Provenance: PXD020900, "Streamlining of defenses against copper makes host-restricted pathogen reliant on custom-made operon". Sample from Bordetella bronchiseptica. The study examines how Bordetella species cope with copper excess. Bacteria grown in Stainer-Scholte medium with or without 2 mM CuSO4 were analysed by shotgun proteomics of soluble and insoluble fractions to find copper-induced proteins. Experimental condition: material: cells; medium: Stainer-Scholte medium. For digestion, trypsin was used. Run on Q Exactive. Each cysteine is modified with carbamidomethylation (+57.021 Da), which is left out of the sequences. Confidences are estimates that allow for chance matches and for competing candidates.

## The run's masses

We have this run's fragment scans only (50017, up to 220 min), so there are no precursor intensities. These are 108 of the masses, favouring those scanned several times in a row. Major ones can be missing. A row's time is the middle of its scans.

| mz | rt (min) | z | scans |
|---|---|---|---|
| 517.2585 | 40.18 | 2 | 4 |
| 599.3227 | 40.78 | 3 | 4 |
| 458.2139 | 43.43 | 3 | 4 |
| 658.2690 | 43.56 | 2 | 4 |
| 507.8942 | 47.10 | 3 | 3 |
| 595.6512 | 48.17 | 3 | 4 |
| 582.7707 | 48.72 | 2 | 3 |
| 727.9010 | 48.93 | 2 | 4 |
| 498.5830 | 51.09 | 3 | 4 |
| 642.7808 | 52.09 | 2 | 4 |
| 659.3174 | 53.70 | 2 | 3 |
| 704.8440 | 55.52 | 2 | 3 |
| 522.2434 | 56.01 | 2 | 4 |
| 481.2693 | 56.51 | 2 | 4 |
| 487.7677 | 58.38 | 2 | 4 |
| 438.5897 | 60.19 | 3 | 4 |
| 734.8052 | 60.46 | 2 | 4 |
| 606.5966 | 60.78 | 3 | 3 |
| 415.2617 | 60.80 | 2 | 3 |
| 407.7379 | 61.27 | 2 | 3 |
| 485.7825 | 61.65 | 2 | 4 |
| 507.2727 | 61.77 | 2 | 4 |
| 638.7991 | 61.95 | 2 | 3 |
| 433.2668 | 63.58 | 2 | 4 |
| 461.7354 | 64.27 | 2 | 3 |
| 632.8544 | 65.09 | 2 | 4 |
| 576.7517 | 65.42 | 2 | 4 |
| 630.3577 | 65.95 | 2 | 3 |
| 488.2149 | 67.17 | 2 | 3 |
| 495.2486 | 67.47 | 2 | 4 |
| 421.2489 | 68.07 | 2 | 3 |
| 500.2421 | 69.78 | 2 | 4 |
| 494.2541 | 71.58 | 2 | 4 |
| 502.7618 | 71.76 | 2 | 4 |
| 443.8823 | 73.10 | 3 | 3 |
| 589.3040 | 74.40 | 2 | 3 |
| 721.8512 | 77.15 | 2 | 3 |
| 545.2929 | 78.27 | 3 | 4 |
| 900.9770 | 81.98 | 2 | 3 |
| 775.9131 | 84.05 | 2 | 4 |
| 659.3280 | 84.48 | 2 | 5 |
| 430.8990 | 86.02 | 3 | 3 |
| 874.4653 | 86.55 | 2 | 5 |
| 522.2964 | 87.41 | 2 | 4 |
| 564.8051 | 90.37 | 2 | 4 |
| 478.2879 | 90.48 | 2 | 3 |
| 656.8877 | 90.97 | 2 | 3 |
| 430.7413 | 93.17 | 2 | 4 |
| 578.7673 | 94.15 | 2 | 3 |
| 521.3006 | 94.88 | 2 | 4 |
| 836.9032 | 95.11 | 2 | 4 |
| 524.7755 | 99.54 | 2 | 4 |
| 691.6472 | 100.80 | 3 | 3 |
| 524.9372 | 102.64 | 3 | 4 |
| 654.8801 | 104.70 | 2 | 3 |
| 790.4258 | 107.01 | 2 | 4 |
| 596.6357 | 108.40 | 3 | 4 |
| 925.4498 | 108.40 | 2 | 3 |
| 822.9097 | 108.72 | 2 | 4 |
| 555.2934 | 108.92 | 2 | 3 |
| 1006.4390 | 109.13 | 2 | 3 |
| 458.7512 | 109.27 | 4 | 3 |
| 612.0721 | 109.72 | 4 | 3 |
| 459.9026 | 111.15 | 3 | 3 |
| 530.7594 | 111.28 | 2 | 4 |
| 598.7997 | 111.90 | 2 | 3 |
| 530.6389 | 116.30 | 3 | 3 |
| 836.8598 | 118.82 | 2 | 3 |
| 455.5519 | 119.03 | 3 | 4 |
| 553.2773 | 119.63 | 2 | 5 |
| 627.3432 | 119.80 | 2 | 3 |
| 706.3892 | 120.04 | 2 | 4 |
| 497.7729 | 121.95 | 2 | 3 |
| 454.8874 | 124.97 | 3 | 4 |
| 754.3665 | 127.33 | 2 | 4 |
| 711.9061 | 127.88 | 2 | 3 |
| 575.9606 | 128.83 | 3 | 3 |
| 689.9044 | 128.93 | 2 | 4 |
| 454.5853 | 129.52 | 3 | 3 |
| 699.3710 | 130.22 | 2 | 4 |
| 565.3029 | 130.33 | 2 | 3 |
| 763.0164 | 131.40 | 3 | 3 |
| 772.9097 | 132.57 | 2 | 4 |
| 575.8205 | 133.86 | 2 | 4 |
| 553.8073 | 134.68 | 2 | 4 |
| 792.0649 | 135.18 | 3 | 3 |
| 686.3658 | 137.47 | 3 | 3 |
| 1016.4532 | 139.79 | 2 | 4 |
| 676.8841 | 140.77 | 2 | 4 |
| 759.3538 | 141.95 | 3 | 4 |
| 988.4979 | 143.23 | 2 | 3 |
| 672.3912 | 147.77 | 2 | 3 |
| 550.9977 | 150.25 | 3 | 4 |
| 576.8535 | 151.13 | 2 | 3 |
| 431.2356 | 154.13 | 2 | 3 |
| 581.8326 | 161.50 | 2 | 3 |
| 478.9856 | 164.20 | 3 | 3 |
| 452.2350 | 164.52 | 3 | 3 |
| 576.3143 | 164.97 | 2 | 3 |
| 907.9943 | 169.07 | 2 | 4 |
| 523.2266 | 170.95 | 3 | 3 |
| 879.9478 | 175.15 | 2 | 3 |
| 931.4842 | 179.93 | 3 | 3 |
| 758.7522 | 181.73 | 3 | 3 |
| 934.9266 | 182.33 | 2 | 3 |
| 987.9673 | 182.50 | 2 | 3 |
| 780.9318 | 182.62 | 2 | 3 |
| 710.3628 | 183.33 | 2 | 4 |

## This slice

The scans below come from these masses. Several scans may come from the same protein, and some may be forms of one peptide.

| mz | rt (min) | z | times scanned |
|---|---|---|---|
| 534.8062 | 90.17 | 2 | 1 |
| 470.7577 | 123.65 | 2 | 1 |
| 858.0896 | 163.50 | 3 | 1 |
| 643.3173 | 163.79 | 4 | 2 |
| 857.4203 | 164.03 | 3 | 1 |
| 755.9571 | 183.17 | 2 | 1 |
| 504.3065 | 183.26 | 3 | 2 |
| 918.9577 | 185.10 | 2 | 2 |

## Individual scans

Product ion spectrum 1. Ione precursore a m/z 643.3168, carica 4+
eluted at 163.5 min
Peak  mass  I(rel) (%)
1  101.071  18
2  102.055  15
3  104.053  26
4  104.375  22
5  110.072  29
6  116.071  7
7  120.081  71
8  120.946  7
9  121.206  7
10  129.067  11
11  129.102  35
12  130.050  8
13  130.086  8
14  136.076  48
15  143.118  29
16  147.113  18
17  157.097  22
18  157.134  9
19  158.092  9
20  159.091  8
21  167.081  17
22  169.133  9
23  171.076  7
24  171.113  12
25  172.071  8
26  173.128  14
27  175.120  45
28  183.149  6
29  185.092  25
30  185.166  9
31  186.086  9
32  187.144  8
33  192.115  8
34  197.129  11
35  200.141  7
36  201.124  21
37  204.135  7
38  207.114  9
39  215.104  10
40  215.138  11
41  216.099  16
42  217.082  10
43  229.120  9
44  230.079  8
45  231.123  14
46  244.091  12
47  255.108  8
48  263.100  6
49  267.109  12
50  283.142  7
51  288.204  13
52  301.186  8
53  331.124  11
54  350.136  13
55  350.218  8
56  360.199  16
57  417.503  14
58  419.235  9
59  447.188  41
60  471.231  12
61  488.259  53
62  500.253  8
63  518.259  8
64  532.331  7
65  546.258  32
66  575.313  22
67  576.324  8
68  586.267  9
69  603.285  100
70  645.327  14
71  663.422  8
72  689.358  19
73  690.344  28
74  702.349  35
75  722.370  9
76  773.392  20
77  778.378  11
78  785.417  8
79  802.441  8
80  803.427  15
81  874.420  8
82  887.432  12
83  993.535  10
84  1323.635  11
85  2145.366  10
Annotated peaks:
175.120: y1 +R
360.199: y3 +AN
488.259: y4 +Q
603.285: y5 +D
702.349: y6 +V
773.392: y7 +A
887.432: y8 +N
185.092: b2 +PS
447.188: b4 +FD
546.258: b5 +V
645.327: b6 +V
158.092: y1-NH3
471.231: y4-NH3
167.081: b2-H2O
1323.635: b12-NH3
157.097: a2
518.259: a5
143.118: int AV-CO
171.113: int AV
186.086: int NA
187.144: int LT-CO
197.129: int LT-H2O
201.124: int EV-CO
215.104: int DV
215.138: int LT
216.099: int TN
217.082: int SE
229.120: int EV
267.109: int HE
350.136: int SFD
101.071: immonium Q
102.055: immonium E
110.072: immonium H
120.081: immonium F
Candidate peptides:
- PSFDVVSEVDKHELTNAVDQANR - confident
From: Nucleotide-binding protein BB1300 (BB1300, Q7WMU0)

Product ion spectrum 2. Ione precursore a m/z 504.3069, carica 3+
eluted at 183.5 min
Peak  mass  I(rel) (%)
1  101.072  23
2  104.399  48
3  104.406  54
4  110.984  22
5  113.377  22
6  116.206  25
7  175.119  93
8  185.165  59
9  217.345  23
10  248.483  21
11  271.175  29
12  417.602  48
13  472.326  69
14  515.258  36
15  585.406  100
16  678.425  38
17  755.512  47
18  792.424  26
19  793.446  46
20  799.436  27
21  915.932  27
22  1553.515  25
Annotated peaks:
175.119: y1 +R
472.326: y4 +ALL
585.406: y5 +I
755.512: y7 +AV
515.258: b4
271.175: y2-NH3
101.072: immonium Q
Candidate peptides:
- KRDDLQAVIALLR - probable
From: Nucleotide-binding protein BB1300 (BB1300, Q7WMU0)

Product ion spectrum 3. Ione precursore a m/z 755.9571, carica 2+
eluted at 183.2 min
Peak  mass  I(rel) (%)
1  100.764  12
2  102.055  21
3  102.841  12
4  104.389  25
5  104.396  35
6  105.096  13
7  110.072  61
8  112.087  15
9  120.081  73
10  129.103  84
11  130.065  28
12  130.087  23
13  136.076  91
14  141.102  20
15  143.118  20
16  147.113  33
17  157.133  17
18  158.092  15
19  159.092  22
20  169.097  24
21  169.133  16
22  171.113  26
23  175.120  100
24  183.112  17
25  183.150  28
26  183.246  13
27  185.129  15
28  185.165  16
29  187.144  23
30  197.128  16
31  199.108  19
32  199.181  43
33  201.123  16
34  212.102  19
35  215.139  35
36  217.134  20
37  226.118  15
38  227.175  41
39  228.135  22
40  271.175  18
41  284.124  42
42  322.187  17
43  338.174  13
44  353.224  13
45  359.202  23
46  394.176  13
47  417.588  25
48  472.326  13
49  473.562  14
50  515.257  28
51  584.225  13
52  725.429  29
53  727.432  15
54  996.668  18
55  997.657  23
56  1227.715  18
The same neutral mass as scan 2, at another charge and at about the same time. Shared peaks include scan 2's b4, y1 and y4.
Annotated peaks:
175.120: y1 +R
472.326: y4 +ALL
996.668: y9
515.257: b4
158.092: y1-NH3
271.175: y2-NH3
112.087: immonium R-NH3
Candidate peptides:
- KRDDLQAVIALLR - probable
From: Nucleotide-binding protein BB1300 (BB1300, Q7WMU0)

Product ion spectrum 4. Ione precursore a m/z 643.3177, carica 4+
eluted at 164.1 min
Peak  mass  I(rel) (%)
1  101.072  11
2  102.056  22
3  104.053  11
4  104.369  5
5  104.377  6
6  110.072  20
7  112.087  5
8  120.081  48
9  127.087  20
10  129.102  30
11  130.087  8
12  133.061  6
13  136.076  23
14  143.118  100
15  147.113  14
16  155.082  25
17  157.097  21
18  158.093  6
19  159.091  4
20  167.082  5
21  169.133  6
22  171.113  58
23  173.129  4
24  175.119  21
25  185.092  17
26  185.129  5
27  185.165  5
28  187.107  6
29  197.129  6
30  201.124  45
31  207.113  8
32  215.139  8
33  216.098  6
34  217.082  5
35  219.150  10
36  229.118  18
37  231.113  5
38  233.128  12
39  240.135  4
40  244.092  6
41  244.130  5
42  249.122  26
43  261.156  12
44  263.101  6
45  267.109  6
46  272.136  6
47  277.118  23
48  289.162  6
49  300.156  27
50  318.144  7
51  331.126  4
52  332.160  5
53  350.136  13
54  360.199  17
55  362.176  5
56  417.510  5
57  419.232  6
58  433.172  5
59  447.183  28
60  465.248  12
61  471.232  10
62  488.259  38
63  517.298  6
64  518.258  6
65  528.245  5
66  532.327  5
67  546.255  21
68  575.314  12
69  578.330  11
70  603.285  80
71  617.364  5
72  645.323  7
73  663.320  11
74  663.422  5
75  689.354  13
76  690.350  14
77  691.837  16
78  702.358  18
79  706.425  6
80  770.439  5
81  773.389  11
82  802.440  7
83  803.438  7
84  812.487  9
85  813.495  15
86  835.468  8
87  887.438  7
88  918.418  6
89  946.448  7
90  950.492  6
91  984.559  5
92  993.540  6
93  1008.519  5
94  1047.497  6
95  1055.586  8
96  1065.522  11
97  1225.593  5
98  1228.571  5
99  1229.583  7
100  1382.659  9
The same precursor as scan 1. Shared peaks include that scan's b6, y1, y3, y4, y5, y6, y7 and y8.
Annotated peaks:
175.119: y1 +R
289.162: y2 +N
360.199: y3 +A
488.259: y4 +Q
603.285: y5 +D
702.358: y6 +V
773.389: y7 +A
887.438: y8 +N
185.092: b2 +PS
332.160: b3 +F
447.183: b4 +D
546.255: b5 +V
645.323: b6 +V
158.093: y1-NH3
272.136: y2-NH3
471.232: y4-NH3
167.082: b2-H2O
528.245: b5-H2O
157.097: a2
518.258: a5
350.136: int SFD
101.072: immonium Q
102.056: immonium E
110.072: immonium H
112.087: immonium R-NH3
120.081: immonium F
Candidate peptides:
- PSFDVVSEVDKHELTNAVDQANR - confident
From: Nucleotide-binding protein BB1300 (BB1300, Q7WMU0)

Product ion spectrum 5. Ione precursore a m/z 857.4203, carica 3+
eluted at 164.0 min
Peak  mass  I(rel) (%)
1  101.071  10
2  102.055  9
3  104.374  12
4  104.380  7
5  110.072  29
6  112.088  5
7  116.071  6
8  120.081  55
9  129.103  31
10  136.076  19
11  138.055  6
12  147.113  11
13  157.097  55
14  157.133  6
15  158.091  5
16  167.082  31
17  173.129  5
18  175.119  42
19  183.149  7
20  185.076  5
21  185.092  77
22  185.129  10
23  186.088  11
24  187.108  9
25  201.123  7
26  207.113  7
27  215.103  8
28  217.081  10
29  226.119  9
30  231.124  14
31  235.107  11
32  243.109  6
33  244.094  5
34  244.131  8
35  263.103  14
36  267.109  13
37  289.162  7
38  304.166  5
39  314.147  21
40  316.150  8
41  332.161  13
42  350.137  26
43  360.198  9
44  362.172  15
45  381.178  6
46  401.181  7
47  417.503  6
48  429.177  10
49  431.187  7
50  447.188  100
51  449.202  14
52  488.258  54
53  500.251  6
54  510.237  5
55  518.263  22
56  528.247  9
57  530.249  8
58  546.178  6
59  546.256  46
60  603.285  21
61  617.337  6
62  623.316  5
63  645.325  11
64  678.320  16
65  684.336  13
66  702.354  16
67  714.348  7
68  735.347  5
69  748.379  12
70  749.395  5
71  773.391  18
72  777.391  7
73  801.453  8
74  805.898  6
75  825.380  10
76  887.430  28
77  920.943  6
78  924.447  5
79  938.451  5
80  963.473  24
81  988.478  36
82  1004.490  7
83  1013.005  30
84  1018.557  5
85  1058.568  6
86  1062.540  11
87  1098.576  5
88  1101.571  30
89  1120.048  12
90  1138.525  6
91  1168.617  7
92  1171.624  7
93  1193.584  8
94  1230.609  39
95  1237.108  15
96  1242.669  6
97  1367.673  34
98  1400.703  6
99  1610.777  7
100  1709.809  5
Same neutral mass as scan 1, in a different charge state. The peaks in common include scan 1's b6, y1, y3, y4, y5, y6, y7 and y8.
Annotated peaks:
175.119: y1 +R
289.162: y2 +N
360.198: y3 +A
488.258: y4 +Q
603.285: y5 +D
702.354: y6 +V
773.391: y7 +A
887.430: y8 +N
988.478: y9 +T
1101.571: y10 +L
1230.609: y11 +E
1367.673: y12 +H
684.336: y12++
748.379: y13++ +K
1610.777: y14 +D
805.898: y14++
963.473: y17++ +SEV
1013.005: y18++ +V
1062.540: y19++ +V
1120.048: y20++ +D
1193.584: y21++ +F
1237.108: y22++ +S
185.092: b2 +PS
332.161: b3 +F
447.188: b4 +D
546.256: b5 +V
645.325: b6 +V
735.347: b13++
158.091: y1-NH3
1004.490: y18-NH3++
167.082: b2-H2O
314.147: b3-H2O
429.177: b4-H2O
528.247: b5-H2O
714.348: b7-H2O
157.097: a2
304.166: a3
518.263: a5
186.088: int NA
187.108: int VS
207.113: int SF-CO
215.103: int DV
217.081: int SE
235.107: int SF
244.094: int DQ
244.131: int DK
263.103: int FD
267.109: int HE
316.150: int VSE
350.137: int SFD
362.172: int FDV
449.202: int SFDV
101.071: immonium Q
102.055: immonium E
110.072: immonium H
112.088: immonium R-NH3
120.081: immonium F
Candidate peptides:
- PSFDVVSEVDKHELTNAVDQANR - confident
From: Nucleotide-binding protein BB1300 (BB1300, Q7WMU0)

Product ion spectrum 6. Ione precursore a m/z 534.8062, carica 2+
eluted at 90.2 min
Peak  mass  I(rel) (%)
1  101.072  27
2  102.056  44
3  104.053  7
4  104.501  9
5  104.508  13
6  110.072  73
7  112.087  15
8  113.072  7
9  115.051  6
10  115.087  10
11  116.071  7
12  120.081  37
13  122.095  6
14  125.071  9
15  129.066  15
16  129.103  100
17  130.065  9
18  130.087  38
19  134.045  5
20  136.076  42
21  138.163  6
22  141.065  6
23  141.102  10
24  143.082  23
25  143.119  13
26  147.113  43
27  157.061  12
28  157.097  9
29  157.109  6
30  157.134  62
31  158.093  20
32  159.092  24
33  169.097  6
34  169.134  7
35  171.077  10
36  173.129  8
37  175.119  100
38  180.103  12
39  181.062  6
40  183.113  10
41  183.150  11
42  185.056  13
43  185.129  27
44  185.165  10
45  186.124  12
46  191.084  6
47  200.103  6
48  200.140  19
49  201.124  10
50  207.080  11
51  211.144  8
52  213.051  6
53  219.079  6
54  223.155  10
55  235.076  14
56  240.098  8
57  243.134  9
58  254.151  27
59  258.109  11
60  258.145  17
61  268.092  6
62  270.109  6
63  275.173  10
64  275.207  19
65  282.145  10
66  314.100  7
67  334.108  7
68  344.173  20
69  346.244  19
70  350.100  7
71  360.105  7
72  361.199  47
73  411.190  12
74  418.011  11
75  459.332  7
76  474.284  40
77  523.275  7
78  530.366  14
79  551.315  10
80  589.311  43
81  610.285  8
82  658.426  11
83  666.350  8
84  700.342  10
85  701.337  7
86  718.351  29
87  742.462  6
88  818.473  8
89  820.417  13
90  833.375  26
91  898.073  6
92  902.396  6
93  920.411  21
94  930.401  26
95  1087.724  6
Annotated peaks:
147.113: y1 +K
275.207: y2 +K
346.244: y3 +A
459.332: y4 +I
530.366: y5 +A
658.426: y6 +Q
282.145: b3 +(-17.03)-QGI
411.190: b4 +E
610.285: b6 +QA
129.103: y1-H2O
130.087: y1-NH3
141.065: a2
254.151: a3
101.072: immonium Q
102.056: immonium E
Candidate peptides:
- (-17.03)-QGIEQAIAKK - probable
From: Nucleotide-binding protein BB1300 (BB1300, Q7WMU0)
Likely co-fragmented peptide: M(+15.99)SDEDIWR (2+, m/z 534.23): y1 175.119, b2 235.076, b3 350.100, y2 361.199, y3 474.284, y4 589.311, y5 718.351, y6 833.375, y7 920.411

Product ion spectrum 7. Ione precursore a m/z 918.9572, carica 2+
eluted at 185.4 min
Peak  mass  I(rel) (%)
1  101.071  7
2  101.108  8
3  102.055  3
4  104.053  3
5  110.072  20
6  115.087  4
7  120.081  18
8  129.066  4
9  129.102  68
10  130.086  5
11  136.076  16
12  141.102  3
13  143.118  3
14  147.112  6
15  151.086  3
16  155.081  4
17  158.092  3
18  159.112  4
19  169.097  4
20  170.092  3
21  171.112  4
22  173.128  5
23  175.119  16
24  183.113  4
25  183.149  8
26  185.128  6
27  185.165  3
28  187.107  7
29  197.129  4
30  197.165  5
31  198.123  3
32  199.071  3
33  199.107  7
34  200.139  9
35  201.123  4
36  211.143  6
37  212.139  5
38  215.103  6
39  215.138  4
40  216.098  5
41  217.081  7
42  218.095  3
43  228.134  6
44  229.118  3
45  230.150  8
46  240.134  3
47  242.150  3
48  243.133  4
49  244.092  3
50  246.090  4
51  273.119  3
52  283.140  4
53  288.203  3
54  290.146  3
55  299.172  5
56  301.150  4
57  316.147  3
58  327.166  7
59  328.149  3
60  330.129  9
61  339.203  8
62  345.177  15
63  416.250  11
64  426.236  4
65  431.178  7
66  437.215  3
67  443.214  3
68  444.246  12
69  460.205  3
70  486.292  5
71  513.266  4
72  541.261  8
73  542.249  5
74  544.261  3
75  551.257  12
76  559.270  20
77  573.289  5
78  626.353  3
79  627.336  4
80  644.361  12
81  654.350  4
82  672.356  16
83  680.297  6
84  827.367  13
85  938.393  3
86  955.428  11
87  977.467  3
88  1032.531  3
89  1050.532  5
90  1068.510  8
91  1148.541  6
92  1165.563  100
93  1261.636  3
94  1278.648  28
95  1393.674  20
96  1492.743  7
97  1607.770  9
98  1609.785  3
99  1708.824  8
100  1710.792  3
Annotated peaks:
290.146: y2 +RD
437.215: y3 +F
551.257: y4 +N
680.297: y5 +E
827.367: y6 +F
955.428: y7 +Q
1068.510: y8 +L
1165.563: y9 +P
1278.648: y10 +L
1393.674: y11 +D
1492.743: y12 +V
1607.770: y13 +D
1708.824: y14 +T
230.150: b2 +KT
345.177: b3 +D
444.246: b4 +V
559.270: b5 +D
672.356: b6 +L
273.119: y2-NH3
938.393: y7-NH3
1148.541: y9-NH3
212.139: b2-H2O
327.166: b3-H2O
328.149: b3-NH3
426.236: b4-H2O
541.261: b5-H2O
542.249: b5-NH3
654.350: b6-H2O
101.108: a1
416.250: a4
644.361: a6
183.149: int LP-CO
187.107: int DV-CO
199.071: int TD-H2O
201.123: int DL-CO
211.143: int LP
215.103: int DV
216.098: int EN-CO
217.081: int TD
229.118: int DL
242.150: int LQ
244.092: int EN
330.129: int DVD
339.203: int PLQ
431.178: int TDVD
443.214: int DVDL
101.071: immonium Q
102.055: immonium E
120.081: immonium F
Candidate peptides:
- KTDVDLPLQFENFRD - confident
From: Nucleotide-binding protein BB1300 (BB1300, Q7WMU0)

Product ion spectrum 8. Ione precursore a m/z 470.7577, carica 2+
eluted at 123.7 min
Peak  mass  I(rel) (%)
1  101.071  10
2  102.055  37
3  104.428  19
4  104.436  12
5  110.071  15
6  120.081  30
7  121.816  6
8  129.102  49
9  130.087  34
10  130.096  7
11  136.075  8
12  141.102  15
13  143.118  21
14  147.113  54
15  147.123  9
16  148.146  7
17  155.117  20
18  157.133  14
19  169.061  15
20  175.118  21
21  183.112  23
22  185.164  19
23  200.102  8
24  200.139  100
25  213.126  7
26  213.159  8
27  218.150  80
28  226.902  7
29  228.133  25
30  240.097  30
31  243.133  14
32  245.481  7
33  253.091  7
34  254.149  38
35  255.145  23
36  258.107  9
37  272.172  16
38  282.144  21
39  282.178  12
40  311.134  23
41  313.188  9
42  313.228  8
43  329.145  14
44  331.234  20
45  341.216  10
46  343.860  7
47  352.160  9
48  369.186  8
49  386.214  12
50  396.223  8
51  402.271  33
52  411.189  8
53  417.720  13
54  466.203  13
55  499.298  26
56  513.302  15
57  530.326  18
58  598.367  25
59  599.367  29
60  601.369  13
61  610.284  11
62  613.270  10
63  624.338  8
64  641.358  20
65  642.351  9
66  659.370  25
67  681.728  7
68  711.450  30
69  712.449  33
Relative to scan 6, this peptide measures about 128.10 Da lighter. Recurring here: that scan's b3, b4, b6 and y1. Moved by the same mass: that scan's y3 to 218.150 (y2 here), y4 to 331.234 (y3 here), y5 to 402.271 (y4 here), y6 to 530.326 (y5 here).
Annotated peaks:
147.113: y1 +K
218.150: y2 +A
331.234: y3 +I
402.271: y4 +A
530.326: y5 +Q
659.370: y6 +E
169.061: b2 +(-17.03)-QG
282.144: b3 +I
411.189: b4 +E
610.284: b6 +QA
129.102: y1-H2O
130.087: y1-NH3
200.139: y2-H2O
513.302: y5-NH3
641.358: y6-H2O
642.351: y6-NH3
254.149: a3
311.134: int EQA-H2O
313.188: int QAI
329.145: int EQA
101.071: immonium Q
102.055: immonium E
Candidate peptides:
- (-17.03)-QGIEQAIAK - confident
From: Nucleotide-binding protein BB1300 (BB1300, Q7WMU0)
Likely co-fragmented peptide: VDHNFVVVNAGLK (3+, m/z 471.26): b3 352.160, b4 466.203, y6 601.369, b5 613.270

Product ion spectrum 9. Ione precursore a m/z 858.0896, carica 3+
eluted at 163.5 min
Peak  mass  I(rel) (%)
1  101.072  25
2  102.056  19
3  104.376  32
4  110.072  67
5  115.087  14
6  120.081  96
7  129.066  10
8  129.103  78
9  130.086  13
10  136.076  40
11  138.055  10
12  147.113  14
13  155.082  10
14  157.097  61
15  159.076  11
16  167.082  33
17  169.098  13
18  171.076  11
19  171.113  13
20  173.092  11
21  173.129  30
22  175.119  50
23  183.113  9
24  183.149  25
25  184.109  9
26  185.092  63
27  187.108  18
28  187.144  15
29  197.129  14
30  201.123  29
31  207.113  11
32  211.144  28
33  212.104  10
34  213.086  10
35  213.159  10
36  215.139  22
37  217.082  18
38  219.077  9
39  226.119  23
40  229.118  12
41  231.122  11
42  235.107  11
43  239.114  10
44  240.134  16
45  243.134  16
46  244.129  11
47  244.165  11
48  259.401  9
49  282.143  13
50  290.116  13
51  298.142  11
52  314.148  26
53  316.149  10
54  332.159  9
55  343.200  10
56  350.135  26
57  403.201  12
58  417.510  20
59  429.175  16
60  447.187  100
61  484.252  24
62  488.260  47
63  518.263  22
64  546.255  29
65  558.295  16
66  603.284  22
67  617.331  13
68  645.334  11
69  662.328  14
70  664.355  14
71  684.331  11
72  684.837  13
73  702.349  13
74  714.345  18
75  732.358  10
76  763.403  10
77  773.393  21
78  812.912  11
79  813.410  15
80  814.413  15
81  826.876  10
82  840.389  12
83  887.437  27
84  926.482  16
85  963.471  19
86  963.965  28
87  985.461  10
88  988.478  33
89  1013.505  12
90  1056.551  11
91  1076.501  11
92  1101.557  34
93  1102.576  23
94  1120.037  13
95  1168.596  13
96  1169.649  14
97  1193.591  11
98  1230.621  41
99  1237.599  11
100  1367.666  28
Annotated peaks:
175.119: y1 +R
488.260: y4 +QAN
603.284: y5 +D
702.349: y6 +V
773.393: y7 +A
887.437: y8 +N
988.478: y9 +T
1101.557: y10 +L
1230.621: y11 +E
1367.666: y12 +H
684.331: y12++
963.471: y17++
1120.037: y20++ +DVV
1193.591: y21++ +F
185.092: b2 +PS
332.159: b3 +F
447.187: b4 +D
546.255: b5 +V
645.334: b6 +V
732.358: b7 +S
167.082: b2-H2O
314.148: b3-H2O
429.175: b4-H2O
714.345: b7-H2O
157.097: a2
518.263: a5
617.331: a6
169.098: int VS-H2O
171.113: int AV
187.108: int VS
187.144: int LT-CO
197.129: int LT-H2O
201.123: int EV-CO
207.113: int SF-CO
215.139: int LT
217.082: int SE
229.118: int EV
235.107: int SF
243.134: int EL
244.129: int DK
298.142: int VSE-H2O
316.149: int VSE
343.200: int VDK
350.135: int SFD
101.072: immonium Q
102.056: immonium E
110.072: immonium H
120.081: immonium F
684.837: y12++ isotope
963.965: y17++ isotope
Candidate peptides:
- PSFDVVSEVDKHELTNAVDQANR at M+2 - confident
From: Nucleotide-binding protein BB1300 (BB1300, Q7WMU0)

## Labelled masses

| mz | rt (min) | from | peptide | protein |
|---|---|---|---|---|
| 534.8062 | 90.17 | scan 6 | (-17.03)-QGIEQAIAKK | BB1300 |
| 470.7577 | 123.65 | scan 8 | (-17.03)-QGIEQAIAK | BB1300 |
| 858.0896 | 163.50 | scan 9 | PSFDVVSEVDKHELTNAVDQANR at M+2 | BB1300 |
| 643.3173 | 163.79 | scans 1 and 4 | PSFDVVSEVDKHELTNAVDQANR | BB1300 |
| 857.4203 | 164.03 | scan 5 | PSFDVVSEVDKHELTNAVDQANR | BB1300 |
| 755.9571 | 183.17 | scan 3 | KRDDLQAVIALLR | BB1300 |
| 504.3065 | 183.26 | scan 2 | KRDDLQAVIALLR | BB1300 |
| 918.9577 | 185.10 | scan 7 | KTDVDLPLQFENFRD | BB1300 |

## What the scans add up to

- Scans 1, 2, 3, 4, 5, 6, 7, 8 and 9: 5 peptides of Nucleotide-binding protein BB1300 (BB1300, Q7WMU0). These scans cover residues 2-24, 97-106 and 133-160 of its 160 residues.